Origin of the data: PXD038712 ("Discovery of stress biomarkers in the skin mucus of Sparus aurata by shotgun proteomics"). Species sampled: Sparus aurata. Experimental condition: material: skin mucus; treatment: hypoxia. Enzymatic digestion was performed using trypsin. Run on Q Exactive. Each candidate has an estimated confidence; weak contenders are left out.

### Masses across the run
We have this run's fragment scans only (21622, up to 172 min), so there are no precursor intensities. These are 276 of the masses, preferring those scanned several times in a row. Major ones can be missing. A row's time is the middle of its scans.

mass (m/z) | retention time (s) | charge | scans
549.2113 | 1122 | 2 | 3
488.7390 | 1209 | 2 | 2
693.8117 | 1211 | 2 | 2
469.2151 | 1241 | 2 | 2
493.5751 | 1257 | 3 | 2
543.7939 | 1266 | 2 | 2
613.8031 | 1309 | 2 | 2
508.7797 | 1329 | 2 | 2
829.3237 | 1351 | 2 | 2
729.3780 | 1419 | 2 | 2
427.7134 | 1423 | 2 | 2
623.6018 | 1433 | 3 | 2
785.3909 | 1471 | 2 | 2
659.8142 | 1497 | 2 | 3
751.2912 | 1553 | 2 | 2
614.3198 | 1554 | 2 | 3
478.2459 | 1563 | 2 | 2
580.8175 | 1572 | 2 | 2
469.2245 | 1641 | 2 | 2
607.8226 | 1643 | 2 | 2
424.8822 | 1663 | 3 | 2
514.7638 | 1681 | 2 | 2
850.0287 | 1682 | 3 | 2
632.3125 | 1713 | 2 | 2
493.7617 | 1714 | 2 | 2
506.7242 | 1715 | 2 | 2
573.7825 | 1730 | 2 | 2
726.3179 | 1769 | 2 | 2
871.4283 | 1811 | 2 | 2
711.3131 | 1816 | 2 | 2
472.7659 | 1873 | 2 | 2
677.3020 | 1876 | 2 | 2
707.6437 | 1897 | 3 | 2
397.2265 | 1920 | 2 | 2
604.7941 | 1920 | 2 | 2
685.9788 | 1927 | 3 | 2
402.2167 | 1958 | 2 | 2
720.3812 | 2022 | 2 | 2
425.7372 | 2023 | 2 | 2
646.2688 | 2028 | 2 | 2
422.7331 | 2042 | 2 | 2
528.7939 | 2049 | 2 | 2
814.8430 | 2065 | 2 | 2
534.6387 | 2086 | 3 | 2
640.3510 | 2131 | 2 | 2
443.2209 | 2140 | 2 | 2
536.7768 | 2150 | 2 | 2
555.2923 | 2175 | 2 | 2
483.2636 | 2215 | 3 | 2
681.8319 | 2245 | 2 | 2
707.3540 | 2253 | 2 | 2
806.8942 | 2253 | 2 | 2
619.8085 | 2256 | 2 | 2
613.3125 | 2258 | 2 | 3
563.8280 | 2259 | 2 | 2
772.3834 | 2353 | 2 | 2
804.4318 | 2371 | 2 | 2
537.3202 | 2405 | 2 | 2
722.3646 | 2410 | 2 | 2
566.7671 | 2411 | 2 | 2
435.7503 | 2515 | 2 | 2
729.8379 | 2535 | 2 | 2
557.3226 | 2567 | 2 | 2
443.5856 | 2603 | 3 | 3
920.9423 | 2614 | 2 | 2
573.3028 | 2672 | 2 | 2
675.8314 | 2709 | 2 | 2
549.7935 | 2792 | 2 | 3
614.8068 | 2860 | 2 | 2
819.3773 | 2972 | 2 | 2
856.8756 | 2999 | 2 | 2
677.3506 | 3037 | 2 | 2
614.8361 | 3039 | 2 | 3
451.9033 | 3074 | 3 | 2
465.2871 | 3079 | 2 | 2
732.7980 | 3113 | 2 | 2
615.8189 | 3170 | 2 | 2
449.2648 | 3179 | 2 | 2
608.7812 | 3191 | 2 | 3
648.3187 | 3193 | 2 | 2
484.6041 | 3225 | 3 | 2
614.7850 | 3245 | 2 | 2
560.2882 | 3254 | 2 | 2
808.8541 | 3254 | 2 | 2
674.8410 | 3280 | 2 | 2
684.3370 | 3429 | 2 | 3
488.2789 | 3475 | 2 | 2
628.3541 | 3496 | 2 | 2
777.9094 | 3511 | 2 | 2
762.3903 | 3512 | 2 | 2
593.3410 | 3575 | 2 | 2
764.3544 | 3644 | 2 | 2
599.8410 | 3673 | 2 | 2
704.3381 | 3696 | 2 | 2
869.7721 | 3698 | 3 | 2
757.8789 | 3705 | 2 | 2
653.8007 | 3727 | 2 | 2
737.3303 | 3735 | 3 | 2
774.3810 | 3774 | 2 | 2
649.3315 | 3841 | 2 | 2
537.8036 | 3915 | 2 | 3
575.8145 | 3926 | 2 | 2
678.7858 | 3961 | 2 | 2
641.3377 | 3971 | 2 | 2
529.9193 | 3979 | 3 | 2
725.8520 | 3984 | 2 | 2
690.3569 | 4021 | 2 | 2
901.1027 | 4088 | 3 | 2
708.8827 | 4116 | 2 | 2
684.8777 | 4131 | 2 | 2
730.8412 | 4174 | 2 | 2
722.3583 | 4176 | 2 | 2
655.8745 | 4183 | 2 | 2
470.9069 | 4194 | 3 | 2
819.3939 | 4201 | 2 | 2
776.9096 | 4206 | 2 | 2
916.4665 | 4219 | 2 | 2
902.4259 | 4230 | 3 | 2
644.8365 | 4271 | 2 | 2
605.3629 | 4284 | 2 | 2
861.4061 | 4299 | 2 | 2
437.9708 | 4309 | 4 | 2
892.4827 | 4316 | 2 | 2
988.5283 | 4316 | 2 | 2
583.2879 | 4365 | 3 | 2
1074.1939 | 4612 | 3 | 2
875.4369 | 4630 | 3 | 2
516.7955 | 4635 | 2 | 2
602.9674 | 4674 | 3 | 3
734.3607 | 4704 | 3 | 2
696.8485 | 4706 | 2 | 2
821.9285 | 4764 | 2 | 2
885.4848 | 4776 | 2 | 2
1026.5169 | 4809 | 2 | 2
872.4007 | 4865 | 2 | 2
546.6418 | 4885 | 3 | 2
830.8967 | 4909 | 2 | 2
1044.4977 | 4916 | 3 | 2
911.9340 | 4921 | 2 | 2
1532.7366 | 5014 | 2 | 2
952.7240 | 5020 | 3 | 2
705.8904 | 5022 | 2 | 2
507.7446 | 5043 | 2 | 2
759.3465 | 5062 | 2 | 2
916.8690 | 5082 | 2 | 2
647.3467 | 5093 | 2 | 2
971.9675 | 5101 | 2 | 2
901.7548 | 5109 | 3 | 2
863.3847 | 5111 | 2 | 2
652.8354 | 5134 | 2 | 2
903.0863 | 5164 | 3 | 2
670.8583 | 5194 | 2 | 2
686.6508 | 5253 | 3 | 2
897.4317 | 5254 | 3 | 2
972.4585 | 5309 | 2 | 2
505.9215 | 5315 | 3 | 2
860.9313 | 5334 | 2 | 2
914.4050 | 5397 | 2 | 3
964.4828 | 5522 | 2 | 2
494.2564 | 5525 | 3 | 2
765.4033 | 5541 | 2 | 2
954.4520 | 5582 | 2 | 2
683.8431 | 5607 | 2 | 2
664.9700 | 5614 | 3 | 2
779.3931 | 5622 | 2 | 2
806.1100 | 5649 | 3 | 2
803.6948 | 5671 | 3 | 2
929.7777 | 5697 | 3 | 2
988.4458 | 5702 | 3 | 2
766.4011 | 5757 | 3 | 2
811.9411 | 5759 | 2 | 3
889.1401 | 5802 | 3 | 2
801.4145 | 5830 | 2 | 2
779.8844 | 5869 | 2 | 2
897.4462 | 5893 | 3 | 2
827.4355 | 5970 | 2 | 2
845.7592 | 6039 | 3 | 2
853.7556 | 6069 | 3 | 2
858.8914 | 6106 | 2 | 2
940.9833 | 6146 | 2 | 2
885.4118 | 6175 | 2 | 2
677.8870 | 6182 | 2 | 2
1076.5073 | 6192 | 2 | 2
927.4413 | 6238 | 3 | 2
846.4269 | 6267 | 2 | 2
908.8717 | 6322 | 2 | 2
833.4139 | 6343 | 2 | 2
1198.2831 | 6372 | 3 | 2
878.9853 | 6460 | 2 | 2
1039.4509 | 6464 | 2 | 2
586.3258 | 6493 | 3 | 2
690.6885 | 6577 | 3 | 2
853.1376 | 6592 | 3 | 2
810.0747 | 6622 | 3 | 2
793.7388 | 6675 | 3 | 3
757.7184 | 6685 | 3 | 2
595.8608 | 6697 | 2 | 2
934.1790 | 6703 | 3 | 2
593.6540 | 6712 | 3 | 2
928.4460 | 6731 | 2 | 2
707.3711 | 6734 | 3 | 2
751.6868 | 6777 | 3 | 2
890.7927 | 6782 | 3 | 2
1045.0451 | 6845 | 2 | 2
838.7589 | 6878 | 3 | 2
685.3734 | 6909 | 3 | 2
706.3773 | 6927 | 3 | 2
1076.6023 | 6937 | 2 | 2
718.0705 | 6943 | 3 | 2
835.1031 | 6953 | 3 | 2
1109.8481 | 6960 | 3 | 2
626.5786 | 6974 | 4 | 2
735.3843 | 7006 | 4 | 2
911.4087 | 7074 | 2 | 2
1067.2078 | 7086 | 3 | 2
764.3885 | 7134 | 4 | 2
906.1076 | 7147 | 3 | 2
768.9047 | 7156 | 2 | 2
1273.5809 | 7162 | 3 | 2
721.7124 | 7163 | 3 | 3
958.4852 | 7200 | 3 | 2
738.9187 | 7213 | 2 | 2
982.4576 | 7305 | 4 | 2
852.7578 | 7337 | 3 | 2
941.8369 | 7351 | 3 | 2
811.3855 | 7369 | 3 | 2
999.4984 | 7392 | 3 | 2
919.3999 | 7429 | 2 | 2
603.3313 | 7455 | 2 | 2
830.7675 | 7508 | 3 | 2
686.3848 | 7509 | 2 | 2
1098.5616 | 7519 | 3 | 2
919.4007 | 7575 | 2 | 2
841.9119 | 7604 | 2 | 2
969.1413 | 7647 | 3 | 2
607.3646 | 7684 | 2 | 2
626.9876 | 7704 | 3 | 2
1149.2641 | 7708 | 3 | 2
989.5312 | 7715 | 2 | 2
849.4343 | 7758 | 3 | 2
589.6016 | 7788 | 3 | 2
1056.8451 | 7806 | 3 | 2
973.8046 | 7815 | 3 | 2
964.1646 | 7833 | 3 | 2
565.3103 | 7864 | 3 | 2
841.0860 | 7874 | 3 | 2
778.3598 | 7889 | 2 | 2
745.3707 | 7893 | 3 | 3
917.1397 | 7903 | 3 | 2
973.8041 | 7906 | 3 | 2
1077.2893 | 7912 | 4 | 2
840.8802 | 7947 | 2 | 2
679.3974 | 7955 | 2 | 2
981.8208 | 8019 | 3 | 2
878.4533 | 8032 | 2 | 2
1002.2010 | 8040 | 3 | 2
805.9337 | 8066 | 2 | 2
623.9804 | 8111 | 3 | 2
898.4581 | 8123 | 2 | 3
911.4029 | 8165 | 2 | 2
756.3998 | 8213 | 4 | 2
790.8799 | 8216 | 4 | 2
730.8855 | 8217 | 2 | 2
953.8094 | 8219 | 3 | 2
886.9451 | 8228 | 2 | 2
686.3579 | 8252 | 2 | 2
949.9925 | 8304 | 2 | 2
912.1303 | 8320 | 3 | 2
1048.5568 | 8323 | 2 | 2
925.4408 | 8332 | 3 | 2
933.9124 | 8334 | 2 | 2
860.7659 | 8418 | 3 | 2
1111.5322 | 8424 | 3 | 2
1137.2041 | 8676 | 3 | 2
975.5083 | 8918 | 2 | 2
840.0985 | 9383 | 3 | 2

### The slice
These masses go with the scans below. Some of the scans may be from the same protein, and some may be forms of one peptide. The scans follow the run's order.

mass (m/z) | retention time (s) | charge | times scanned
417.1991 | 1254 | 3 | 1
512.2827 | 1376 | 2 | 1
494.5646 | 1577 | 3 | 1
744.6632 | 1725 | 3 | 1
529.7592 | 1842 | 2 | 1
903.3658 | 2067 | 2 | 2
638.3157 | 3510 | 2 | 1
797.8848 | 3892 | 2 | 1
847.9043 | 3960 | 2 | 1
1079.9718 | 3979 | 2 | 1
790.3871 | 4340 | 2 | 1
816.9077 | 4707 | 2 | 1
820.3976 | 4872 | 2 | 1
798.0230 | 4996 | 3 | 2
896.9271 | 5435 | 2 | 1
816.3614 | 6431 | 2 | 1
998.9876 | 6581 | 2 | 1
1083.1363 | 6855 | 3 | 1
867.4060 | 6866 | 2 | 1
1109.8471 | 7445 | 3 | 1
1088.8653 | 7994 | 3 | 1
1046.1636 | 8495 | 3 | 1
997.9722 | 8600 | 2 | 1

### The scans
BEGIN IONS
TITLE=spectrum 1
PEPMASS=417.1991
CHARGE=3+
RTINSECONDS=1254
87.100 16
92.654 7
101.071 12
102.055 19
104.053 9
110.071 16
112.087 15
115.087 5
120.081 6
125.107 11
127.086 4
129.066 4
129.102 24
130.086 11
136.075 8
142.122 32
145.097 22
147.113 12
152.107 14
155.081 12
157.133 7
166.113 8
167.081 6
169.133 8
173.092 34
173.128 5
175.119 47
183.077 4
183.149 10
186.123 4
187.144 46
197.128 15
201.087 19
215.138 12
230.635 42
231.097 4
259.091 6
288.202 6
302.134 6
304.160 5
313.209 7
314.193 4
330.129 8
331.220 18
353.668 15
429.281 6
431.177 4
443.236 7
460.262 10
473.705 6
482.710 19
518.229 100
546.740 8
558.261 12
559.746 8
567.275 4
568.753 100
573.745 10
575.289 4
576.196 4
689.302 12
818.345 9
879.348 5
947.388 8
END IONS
Matched peaks:
y1 +R 175.119
y2 +R 331.220
y2^2+ 166.113
y3 +E 460.262
y3^2+ 230.635
y4 +D 575.289
y5^2+ +M 353.668
y7^2+ +EE 482.710
y8^2+ +A 518.229
y9^2+ +T 568.753
b2 +LT 215.138
y2-18 313.209
y2-17 314.193
y3-17 443.236
y4-17 558.261
y5-17 689.302
y6-17 818.345
y7-17 947.388
y7-18^2+ 473.705
y9-18^2+ 559.746
b2-18 197.128
a2 187.144
internal-TA-28 145.097
internal-TA-18 155.081
internal-TA 173.092
internal-AE-18 183.077
internal-AE 201.087
internal-EE-28 231.097
internal-EE 259.091
internal-TAE 302.134
internal-AEE 330.129
internal-TAEE 431.177
Imm-E 102.055
Imm-M 104.053
Imm-R-17 112.087
Peptide candidates: {"LTAEEMDERR": "confident"}

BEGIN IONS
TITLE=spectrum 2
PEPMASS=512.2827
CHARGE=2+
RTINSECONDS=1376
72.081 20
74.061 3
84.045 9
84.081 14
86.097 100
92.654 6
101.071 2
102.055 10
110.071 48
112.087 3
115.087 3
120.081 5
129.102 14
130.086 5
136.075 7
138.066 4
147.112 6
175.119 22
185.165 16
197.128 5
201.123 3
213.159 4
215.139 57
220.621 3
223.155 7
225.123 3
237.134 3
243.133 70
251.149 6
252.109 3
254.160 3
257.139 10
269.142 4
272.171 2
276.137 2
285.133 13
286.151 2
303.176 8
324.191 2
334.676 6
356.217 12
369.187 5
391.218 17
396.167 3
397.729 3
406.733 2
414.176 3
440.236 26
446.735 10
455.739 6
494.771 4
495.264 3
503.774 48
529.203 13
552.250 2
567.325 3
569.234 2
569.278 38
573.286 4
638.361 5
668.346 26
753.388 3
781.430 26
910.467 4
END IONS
Matched peaks:
y1 +R 175.119
y2 +Q 303.176
y3 +H 440.236
y4 +E 569.278
y5 +V 668.346
y5^2+ 334.676
y6 +L 781.430
y6^2+ 391.218
y7 +E 910.467
y7^2+ 455.739
b2 +LE 243.133
b3 +L 356.217
y2-17 286.151
y4-17 552.250
y4-18^2+ 276.137
y7-18^2+ 446.735
b2-18 225.123
a2 215.139
internal-LV-28 185.165
internal-LV 213.159
Imm-V 72.081
Imm-E-18 84.045
Imm-L/I 86.097
Imm-Q 101.071
Imm-E 102.055
Imm-H 110.071
Imm-R-17 112.087
Peptide candidates: {"LELVEHQR": "confident"}

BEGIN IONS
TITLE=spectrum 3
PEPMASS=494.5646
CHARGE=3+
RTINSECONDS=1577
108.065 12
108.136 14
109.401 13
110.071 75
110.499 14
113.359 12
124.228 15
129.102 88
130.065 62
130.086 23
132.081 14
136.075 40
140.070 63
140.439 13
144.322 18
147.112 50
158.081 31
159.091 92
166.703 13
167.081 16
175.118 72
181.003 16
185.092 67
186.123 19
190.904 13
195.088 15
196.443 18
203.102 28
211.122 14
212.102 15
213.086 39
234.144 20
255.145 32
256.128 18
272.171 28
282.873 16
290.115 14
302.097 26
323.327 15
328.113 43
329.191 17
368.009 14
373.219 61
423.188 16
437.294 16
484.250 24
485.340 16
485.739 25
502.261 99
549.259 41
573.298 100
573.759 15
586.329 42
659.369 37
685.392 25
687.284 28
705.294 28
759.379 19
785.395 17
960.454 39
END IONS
Matched peaks:
y1 +R 175.118
y2 +P 272.171
y3 +T 373.219
y4 +E 502.261
y5 +A 573.298
y6 +W 759.379
y9 +GSG 960.454
y10^2+ +H 549.259
y2-17 255.145
y4-18 484.250
b2-18 213.086
b8-18 705.294
a2 203.102
internal-GH 195.088
internal-TPG 256.128
Imm-H 110.071
Imm-W 159.091
Peptide candidates: {"ETPGHGSGWAETPR": "confident"}

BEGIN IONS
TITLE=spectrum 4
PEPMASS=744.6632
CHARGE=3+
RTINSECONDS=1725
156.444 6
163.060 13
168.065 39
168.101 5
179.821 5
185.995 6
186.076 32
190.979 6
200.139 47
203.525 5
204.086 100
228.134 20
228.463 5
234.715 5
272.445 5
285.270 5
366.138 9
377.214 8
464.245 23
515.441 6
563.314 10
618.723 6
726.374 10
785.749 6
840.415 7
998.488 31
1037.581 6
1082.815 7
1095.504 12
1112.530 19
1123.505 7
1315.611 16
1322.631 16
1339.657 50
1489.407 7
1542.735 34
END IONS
Matched peaks:
y3 +TTR 377.214
y4 +S 464.245
y5 +V 563.314
y6 +Y 726.374
y7 +N 840.415
y9 +GT 998.488
y10 +N 1112.530
b2 +NI 228.134
y10-17 1095.504
a2 200.139
HexNAc-2H2O 168.065
HexNAc-H2O 186.076
HexNAc 204.086
HexHexNAc 366.138
Y0 1339.657
Y1 1542.735
Peptide candidates: {"NIN[Glycan:HexNAc2Hex3]GTNYVSTTR": "fairly confident"}

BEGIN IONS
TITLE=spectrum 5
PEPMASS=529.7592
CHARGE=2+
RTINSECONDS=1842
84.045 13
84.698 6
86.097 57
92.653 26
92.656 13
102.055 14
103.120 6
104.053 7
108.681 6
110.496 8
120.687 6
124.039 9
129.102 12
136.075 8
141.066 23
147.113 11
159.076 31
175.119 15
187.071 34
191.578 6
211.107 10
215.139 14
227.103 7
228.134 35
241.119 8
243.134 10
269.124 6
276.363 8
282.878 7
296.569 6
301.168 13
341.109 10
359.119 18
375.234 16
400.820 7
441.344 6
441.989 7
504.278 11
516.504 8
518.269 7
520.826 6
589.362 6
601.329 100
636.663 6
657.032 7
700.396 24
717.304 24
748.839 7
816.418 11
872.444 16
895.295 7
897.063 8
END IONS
Matched peaks:
y1 +R 175.119
y3 +SI 375.234
y4 +E 504.278
y5 +P 601.329
y5^2+ 301.168
y6 +V 700.396
y8 +GD 872.444
b2 +GE 187.071
b4 +GD 359.119
b4-18 341.109
a2 159.076
internal-PE 227.103
Imm-E-18 84.045
Imm-L/I 86.097
Imm-E 102.055
Peptide candidates: {"GEGDVPESIR": "confident"}

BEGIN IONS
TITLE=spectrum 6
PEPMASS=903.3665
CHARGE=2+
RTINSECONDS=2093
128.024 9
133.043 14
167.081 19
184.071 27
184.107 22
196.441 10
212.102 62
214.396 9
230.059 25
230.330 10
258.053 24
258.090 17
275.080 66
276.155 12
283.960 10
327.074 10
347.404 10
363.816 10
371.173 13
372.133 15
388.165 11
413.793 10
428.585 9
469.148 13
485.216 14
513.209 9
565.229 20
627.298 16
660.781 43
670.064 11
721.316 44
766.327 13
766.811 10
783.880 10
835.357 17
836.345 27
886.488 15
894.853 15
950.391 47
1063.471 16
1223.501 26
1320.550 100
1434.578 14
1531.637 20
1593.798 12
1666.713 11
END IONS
Matched peaks:
y2 +EK 276.155
y4 +C[Carbamidomethyl]E 565.229
y6 +GV 721.316
y7 +N[Deamidated] 836.345
y8 +N 950.391
y9 +L 1063.471
y10 +C[Carbamidomethyl] 1223.501
y11 +P 1320.550
y11^2+ 660.781
y13 +PN 1531.637
y13^2+ 766.327
b2 +C[Carbamidomethyl]N 275.080
b3 +P 372.133
b2-17 258.053
b4-17 469.148
a1 133.043
prec-17^2+ 894.853
internal-NP-28 184.107
internal-NP 212.102
internal-PC[Carbamidomethyl] 258.090
internal-PC[Carbamidomethyl]L 371.173
internal-C[Carbamidomethyl]LN 388.165
internal-NPC[Carbamidomethyl]L 485.216
Peptide candidates: {"C[Carbamidomethyl]NPNPC[Carbamidomethyl]LNN[Deamidated]GVC[Carbamidomethyl]EEK": "fairly confident"}

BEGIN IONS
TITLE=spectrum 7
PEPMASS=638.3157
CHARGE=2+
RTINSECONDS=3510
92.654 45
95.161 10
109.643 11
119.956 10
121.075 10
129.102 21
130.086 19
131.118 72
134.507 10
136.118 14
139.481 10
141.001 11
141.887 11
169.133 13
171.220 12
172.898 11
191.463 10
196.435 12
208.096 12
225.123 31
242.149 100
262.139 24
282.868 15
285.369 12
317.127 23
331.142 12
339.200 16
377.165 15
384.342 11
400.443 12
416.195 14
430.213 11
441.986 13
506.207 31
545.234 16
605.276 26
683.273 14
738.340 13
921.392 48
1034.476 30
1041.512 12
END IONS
Matched peaks:
y2 +DK 262.139
y3 +D 377.165
y4 +E 506.207
y5 +V 605.276
y8 +GC[Carbamidomethyl]V 921.392
y9 +I 1034.476
b2 +LQ 242.149
y1-18 129.102
y1-17 130.086
b2-17 225.123
internal-GC[Carbamidomethyl]V 317.127
internal-IGC[Carbamidomethyl] 331.142
internal-GC[Carbamidomethyl]VV 416.195
internal-IGC[Carbamidomethyl]V 430.213
Peptide candidates: {"LQIGC[Carbamidomethyl]VVEDDK": "confident"}

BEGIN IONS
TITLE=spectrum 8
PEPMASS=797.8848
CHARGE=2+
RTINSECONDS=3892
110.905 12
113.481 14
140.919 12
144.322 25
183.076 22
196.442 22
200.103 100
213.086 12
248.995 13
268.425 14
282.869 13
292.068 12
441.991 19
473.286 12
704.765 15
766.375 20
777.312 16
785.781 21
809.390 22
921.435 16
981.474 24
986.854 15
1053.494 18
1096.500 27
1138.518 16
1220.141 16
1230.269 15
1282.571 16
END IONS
Matched peaks:
y6 809.390
y8 +TA 981.474
y9 +D 1096.500
y10 +W 1282.571
b2 +AQ 200.103
b2-17 183.076
Peptide candidates: {"AQIWDTAGQER[Deamidated]YR": "leaning", "AQIWDTAGQ[Deamidated]ERYR": "doubtful", "AQIWDTAGQERYR[Deamidated]": "doubtful"}

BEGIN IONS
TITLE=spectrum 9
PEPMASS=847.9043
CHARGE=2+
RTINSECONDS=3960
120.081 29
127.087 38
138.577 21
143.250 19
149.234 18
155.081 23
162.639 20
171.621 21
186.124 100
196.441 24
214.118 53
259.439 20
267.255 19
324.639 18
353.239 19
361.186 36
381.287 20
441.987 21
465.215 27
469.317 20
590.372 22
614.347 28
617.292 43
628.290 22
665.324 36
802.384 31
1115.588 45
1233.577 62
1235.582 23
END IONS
Matched peaks:
y4 465.215
y6 +TV 665.324
y11 1233.577
y11^2+ 617.292
b2 +NV 214.118
b3 +F 361.186
a2 186.124
Imm-F 120.081
Peptide candidates: {"NVFTPDEQVTVTC[Carbamidomethyl]GK": "fairly confident"}

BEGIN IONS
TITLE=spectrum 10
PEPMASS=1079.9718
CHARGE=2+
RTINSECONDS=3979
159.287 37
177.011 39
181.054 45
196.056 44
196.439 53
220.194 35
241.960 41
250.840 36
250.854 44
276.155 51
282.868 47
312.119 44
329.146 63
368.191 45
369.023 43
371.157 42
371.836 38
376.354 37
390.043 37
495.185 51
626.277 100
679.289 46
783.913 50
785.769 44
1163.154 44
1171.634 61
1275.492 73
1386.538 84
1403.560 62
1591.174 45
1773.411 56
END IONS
Matched peaks:
y2 +EK 276.155
y10 1275.492
y11 +Q 1403.560
b3 +QEA 329.146
y11-17 1386.538
b3-17 312.119
b6-17 626.277
Peptide candidates: {"QEASNLLQESNC[Carbamidomethyl]SQYMEK": "tentative"}

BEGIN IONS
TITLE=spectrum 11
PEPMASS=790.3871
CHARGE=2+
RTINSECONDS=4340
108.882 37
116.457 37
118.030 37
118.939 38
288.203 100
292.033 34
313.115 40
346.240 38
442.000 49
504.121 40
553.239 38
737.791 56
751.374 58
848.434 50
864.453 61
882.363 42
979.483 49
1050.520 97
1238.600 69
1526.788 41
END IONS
Matched peaks:
y2 +LR 288.203
y7 751.374
y8 +I 864.453
y9 +D 979.483
y10 +A 1050.520
y12 +ST 1238.600
Peptide candidates: {"AAAQSTADIGGFSDLR": "fairly confident"}

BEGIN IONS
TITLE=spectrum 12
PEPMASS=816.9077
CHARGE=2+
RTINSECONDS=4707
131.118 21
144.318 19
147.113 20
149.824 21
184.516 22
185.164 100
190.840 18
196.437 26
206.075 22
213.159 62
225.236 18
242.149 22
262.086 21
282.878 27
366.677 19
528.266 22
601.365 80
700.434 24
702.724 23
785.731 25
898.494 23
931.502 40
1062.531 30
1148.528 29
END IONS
Matched peaks:
y1 +K 147.113
y6 601.365
y7 +V 700.434
y9 +C[Carbamidomethyl]A 931.502
y10 +M 1062.531
b2 +VL 213.159
a2 185.164
Peptide candidates: {"VLEDNMC[Carbamidomethyl]AVGINVAK": "fairly confident"}

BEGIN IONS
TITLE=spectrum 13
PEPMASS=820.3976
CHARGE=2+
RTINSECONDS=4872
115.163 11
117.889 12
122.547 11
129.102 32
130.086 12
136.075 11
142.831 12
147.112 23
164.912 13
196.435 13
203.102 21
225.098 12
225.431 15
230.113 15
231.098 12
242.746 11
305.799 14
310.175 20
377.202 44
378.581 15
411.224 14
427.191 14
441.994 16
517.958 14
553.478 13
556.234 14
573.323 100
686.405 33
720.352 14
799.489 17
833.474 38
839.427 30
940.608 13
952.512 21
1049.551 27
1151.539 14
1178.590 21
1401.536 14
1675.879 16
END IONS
Matched peaks:
y1 +K 147.112
y2 +Y 310.175
y7 833.474
y9 +SE 1049.551
y10 +E 1178.590
y1-18 129.102
y1-17 130.086
Imm-Y 136.075
Peptide candidates: {"MTTQESEPLAELYK": "fairly confident"}
Likely co-fragmented peptide: TESHTGLLLLPVTEK, 2+, precursor 819.46. Ions: b2 231.098, y3 377.202, b5 556.234, y5 573.323, y6 686.405, y7 799.489, b8 839.427, b9 952.512

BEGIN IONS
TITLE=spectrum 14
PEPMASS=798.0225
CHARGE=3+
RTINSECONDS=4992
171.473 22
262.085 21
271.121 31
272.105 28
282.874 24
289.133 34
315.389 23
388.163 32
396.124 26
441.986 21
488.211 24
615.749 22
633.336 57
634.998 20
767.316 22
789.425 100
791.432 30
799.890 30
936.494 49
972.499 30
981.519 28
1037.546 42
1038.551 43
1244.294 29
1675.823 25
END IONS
Matched peaks:
y5 633.336
y7 +GV 789.425
y8 +F 936.494
y9 +T 1037.546
b2 +C[Carbamidomethyl]K 289.133
b2-18 271.121
b2-17 272.105
internal-TC[Carbamidomethyl] 262.085
internal-C[Carbamidomethyl]NI 388.163
internal-PFNE 488.211
y9 isotope 1038.551
Peptide candidates: {"C[Carbamidomethyl]KPFNEC[Carbamidomethyl]GTC[Carbamidomethyl]TTFGVC[Carbamidomethyl]NIVK": "fairly confident"}

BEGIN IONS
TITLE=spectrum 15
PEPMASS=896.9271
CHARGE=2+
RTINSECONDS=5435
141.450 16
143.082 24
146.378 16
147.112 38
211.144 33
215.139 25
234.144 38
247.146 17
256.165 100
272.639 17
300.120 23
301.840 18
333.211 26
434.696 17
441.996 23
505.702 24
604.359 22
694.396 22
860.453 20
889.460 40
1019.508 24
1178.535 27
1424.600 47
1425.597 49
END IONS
Matched peaks:
y1 +K 147.112
y2 +S 234.144
y3 +V 333.211
y8 889.460
y10 +C[Carbamidomethyl]E 1178.535
y12 +DM 1424.600
b2 +AA 143.082
b3 +L 256.165
y12 isotope 1425.597
Peptide candidates: {"AALLDMC[Carbamidomethyl]EGQEELVSK": "confident"}

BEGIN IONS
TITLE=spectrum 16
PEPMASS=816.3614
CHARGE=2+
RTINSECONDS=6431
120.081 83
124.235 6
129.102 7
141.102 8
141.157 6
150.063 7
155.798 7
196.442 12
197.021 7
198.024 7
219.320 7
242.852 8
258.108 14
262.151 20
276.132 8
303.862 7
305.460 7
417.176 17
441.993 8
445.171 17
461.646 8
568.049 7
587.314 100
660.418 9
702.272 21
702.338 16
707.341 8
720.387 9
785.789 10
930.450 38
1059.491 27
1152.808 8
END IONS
Matched peaks:
y2 +SR 262.151
y5 +PVE 587.314
y6 +D 702.338
y8 +LD 930.450
y9 +E 1059.491
b4 445.171
b6 +QE 702.272
a4 417.176
internal-QE 258.108
internal-FQ 276.132
Imm-F 120.081
Peptide candidates: {"[Gln->pyro-Glu]-QADFQELDDPVESR": "fairly confident"}

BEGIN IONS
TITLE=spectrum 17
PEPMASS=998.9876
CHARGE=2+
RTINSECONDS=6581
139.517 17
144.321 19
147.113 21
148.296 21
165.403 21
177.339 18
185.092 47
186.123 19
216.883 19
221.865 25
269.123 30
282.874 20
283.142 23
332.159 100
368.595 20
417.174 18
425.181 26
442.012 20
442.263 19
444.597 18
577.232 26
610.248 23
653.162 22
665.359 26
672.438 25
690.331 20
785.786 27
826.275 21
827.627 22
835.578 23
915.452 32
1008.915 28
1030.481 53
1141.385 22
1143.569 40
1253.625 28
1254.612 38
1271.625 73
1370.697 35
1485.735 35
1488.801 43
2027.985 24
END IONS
Matched peaks:
y1 +K 147.113
y5 665.359
y7 +SY 915.452
y8 +D 1030.481
y9 +I 1143.569
y10 +Q 1271.625
y11 +V 1370.697
y10-18 1253.625
y10-17 1254.612
b2-18 185.092
b3-18 332.159
b5-17 610.248
internal-FYN 425.181
Peptide candidates: {"TTFYNVQIDSYNQYIK": "fairly confident"}

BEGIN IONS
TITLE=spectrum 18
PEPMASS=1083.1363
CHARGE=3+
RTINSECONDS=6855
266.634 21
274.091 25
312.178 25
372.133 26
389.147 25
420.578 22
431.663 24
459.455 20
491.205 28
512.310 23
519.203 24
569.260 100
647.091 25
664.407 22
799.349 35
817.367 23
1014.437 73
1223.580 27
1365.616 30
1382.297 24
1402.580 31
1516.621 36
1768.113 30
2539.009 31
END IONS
Matched peaks:
y2 +HR 312.178
y4 +PC[Carbamidomethyl] 569.260
y6 +TE 799.349
y8 +SQ 1014.437
y11 +EC[Carbamidomethyl]V 1402.580
y12 +N 1516.621
b4 372.133
b5 +F 519.203
a5 491.205
internal-C[Carbamidomethyl]ID 389.147
Peptide candidates: {"C[Carbamidomethyl]GPGFIQDALGNC[Carbamidomethyl]IDINEC[Carbamidomethyl]VSQTEPC[Carbamidomethyl]HR": "fairly confident"}

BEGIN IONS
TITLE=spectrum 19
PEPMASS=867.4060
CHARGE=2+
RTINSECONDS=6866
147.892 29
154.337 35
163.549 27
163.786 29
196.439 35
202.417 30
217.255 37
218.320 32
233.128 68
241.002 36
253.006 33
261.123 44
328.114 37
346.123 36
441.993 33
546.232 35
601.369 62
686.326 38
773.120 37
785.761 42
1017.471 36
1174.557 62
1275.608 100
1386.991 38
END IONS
Matched peaks:
y5 601.369
y10 1174.557
y11 +T 1275.608
b3 +ESE 346.123
y12-17^2+ 686.326
b3-18 328.114
Peptide candidates: {"ESEITDDDIDAILER": "fairly confident"}

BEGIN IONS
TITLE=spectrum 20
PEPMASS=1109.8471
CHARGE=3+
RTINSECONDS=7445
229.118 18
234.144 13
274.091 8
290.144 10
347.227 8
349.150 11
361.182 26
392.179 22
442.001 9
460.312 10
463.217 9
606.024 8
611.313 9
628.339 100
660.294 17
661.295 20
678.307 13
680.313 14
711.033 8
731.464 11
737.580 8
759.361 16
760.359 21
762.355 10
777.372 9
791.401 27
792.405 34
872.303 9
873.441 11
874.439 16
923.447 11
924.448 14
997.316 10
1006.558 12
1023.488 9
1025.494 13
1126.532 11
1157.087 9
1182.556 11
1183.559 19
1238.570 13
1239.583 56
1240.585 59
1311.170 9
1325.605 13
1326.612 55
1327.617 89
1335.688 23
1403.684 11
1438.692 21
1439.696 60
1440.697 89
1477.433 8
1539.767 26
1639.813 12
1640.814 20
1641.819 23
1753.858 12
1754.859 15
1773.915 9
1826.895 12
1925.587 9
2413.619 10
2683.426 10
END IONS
Matched peaks: none
Peptide candidates: unassigned

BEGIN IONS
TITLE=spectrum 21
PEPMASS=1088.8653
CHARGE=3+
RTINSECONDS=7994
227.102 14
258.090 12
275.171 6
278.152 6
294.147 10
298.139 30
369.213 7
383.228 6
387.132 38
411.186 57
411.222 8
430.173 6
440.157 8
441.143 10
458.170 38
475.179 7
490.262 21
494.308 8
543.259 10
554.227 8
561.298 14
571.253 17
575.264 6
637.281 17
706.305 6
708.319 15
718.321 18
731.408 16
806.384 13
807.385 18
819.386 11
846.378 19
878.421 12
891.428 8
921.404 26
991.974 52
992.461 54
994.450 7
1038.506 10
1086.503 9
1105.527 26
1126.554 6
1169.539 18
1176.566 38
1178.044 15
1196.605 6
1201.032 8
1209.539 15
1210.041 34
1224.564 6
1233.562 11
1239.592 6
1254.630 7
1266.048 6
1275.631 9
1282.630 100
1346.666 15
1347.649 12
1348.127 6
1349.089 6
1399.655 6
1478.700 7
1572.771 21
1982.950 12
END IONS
Matched peaks:
y2 +QK 275.171
y4 +SQ 490.262
y7 +NMA 806.384
y8 +D 921.404
y10 +IA 1105.527
y11 +A 1176.566
y12 +V 1275.631
y13 +A 1346.666
y15 +PE 1572.771
y19 1982.950
y19^2+ 991.974
b5 561.298
b7 +AV 731.408
b8 +C[Carbamidomethyl] 891.428
b9 +F 1038.506
b10 +M 1169.539
b11 +I 1282.630
y28-17^2+ 1478.700
a11 1254.630
internal-PE 227.102
internal-PEA 298.139
internal-PPTD 411.186
internal-PAVC[Carbamidomethyl]F 575.264
internal-PPTDPE 637.281
internal-PAVC[Carbamidomethyl]FM 706.305
Peptide candidates: {"KYTAPAVC[Carbamidomethyl]FMIPPTDPEAVAIADNMASQQK": "confident"}

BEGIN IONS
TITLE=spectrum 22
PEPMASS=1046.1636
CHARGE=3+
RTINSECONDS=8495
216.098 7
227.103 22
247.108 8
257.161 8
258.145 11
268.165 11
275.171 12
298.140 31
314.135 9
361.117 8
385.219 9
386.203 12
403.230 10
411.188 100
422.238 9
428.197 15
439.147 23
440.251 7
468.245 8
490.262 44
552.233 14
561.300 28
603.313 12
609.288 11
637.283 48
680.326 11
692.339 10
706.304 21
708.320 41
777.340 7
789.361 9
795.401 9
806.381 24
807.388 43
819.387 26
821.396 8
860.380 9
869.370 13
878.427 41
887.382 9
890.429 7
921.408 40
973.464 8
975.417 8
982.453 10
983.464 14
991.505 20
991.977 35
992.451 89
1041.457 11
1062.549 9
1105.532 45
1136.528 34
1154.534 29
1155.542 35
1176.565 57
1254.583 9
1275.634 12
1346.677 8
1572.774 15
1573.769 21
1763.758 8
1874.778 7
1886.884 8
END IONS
Against scan 21, this peptide measures about 128.11 Da lighter. The peaks in common include scan 21's y7, y8, y10, y11, y12, y13, y15 and y19^2+. Shifted by that mass: scan 21's b7 to 603.313 (b6 here), b10 to 1041.457 (b9 here), b11 to 1154.534 (b10 here).
Matched peaks:
y2 +QK 275.171
y3 +Q 403.230
y4 +S 490.262
y5 +A 561.300
y6 +M 692.339
y7 +N 806.381
y8 +D 921.408
y9 +A 992.451
y10 +I 1105.532
y11 +A 1176.565
y12 +V 1275.634
y13 +A 1346.677
y15 +PE 1572.774
y19^2+ 991.977
b6 603.313
b9 +C[Carbamidomethyl]FM 1041.457
b10 +I 1154.534
y2-18 257.161
y2-17 258.145
y3-18 385.219
y3-17 386.203
y7-17 789.361
y9-17 975.417
y19-17^2+ 983.464
b2-18 247.108
b10-18 1136.528
internal-SQ 216.098
internal-PE 227.103
internal-PAV 268.165
internal-PEA 298.140
internal-PTD 314.135
internal-DNM 361.117
internal-PPTD 411.188
internal-PAVC[Carbamidomethyl] 428.197
internal-C[Carbamidomethyl]FM 439.147
internal-PEAVA 468.245
internal-C[Carbamidomethyl]FMI 552.233
internal-PPTDPE 637.283
internal-PAVC[Carbamidomethyl]FM 706.304
b10 isotope 1155.542
y15 isotope 1573.769
Peptide candidates: {"YTAPAVC[Carbamidomethyl]FMIPPTDPEAVAIADNMASQQK": "confident"}

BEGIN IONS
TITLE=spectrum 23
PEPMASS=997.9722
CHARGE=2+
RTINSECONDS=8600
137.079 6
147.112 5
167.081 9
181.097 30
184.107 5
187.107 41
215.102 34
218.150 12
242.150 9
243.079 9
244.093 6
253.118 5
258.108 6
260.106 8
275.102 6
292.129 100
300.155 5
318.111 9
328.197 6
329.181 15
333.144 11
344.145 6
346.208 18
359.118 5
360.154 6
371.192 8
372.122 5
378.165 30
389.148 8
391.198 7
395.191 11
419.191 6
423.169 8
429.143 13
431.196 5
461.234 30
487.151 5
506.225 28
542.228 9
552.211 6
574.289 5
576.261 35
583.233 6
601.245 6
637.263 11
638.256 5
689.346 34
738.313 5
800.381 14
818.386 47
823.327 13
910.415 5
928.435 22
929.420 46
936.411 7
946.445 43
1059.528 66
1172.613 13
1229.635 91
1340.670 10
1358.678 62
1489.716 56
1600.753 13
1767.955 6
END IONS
Matched peaks:
y1 +K 147.112
y2 +A 218.150
y3 +Q 346.208
y4 +D 461.234
y5 +D 576.261
y6 +L 689.346
y7 +E 818.386
y8 +Q 946.445
y9 +I 1059.528
y10 +L 1172.613
y11 +G 1229.635
y12 +E 1358.678
y13 +M 1489.716
b2 +DV 215.102
b3 +Y 378.165
b4 +Q 506.225
b5 +M 637.263
b7 +EG 823.327
b8 +L 936.411
y3-18 328.197
y3-17 329.181
y7-18 800.381
y8-18 928.435
y8-17 929.420
y12-18 1340.670
y14-17 1600.753
b3-18 360.154
a2 187.107
internal-IQ 242.150
internal-DQ 244.093
internal-QE 258.108
internal-QM 260.106
internal-YQ 292.129
internal-EGL 300.155
internal-MEG 318.111
internal-LDD 344.145
internal-DDQ 359.118
internal-IQE 371.192
internal-QME 389.148
internal-VYQ 391.198
internal-YQM 423.169
internal-MEGL 431.196
internal-YQME 552.211
Peptide candidates: {"DVYQMEGLIQELDDQAK": "confident"}

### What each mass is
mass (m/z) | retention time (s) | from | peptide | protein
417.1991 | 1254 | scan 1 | LTAEEMDERR | IQGAP1
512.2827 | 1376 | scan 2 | LELVEHQR | PPL
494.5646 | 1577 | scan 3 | ETPGHGSGWAETPR | SF3B1
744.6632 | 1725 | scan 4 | NIN[Glycan:HexNAc2Hex3]GTNYVSTTR | CTSZ
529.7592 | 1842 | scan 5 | GEGDVPESIR | GALE
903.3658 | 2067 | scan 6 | C[Carbamidomethyl]NPNPC[Carbamidomethyl]LNN[Deamidated]GVC[Carbamidomethyl]EEK | trypsin (A0A671WY39)
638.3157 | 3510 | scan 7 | LQIGC[Carbamidomethyl]VVEDDK | FARSB
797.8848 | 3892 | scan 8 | AQIWDTAGQER[Deamidated]YR (site uncertain) | small monomeric GTPase (A0A671TUN8)
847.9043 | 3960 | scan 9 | NVFTPDEQVTVTC[Carbamidomethyl]GK | Sushi domain-containing protein (A0A671VP38)
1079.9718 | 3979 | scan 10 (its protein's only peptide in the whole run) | QEASNLLQESNC[Carbamidomethyl]SQYMEK (uncertain) | CUL2, if the peptide is right (rests on one peptide)
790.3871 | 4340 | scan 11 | AAAQSTADIGGFSDLR | PARP1
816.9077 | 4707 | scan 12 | VLEDNMC[Carbamidomethyl]AVGINVAK | FBLN1
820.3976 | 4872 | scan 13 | MTTQESEPLAELYK | D-arabinitol 2-dehydrogenase [ribulose-forming] (A0A671XF61)
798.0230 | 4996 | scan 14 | C[Carbamidomethyl]KPFNEC[Carbamidomethyl]GTC[Carbamidomethyl]TTFGVC[Carbamidomethyl]NIVK | CTSZ
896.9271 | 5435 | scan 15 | AALLDMC[Carbamidomethyl]EGQEELVSK | FAM120C
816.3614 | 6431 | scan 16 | [Gln->pyro-Glu]-QADFQELDDPVESR | CAPN2
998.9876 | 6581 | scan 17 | TTFYNVQIDSYNQYIK | IQGAP1
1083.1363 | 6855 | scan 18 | C[Carbamidomethyl]GPGFIQDALGNC[Carbamidomethyl]IDINEC[Carbamidomethyl]VSQTEPC[Carbamidomethyl]HR | FBLN1
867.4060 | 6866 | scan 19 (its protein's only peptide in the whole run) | ESEITDDDIDAILER | SMARCA1 (rests on one peptide)
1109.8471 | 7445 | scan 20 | unknown | -
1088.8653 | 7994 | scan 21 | KYTAPAVC[Carbamidomethyl]FMIPPTDPEAVAIADNMASQQK | PPL
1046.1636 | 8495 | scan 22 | YTAPAVC[Carbamidomethyl]FMIPPTDPEAVAIADNMASQQK | PPL
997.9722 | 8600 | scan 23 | DVYQMEGLIQELDDQAK | PPL

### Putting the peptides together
- Scans 1 and 17: 2 peptides of IQ motif containing GTPase activating protein 1 (IQGAP1, A0A671W1W4). These scans cover residues 24-33 and 1513-1528 of its 1653 residues.
- Scans 2, 21, 22 and 23: 4 peptides of Periplakin (PPL, A0A671V0I1). These scans cover residues 349-365, 438-467 and 1194-1201 of its 1758 residues.
- Scans 4 and 14: 2 peptides of Cathepsin Z (CTSZ, A0A671YI65). These scans cover residues 81-92 and 175-194 of its 319 residues.
- Scans 12 and 18: 2 peptides of Fibulin-1 (FBLN1, A0A671YYH7). These scans cover residues 66-80 and 281-308 of its 678 residues.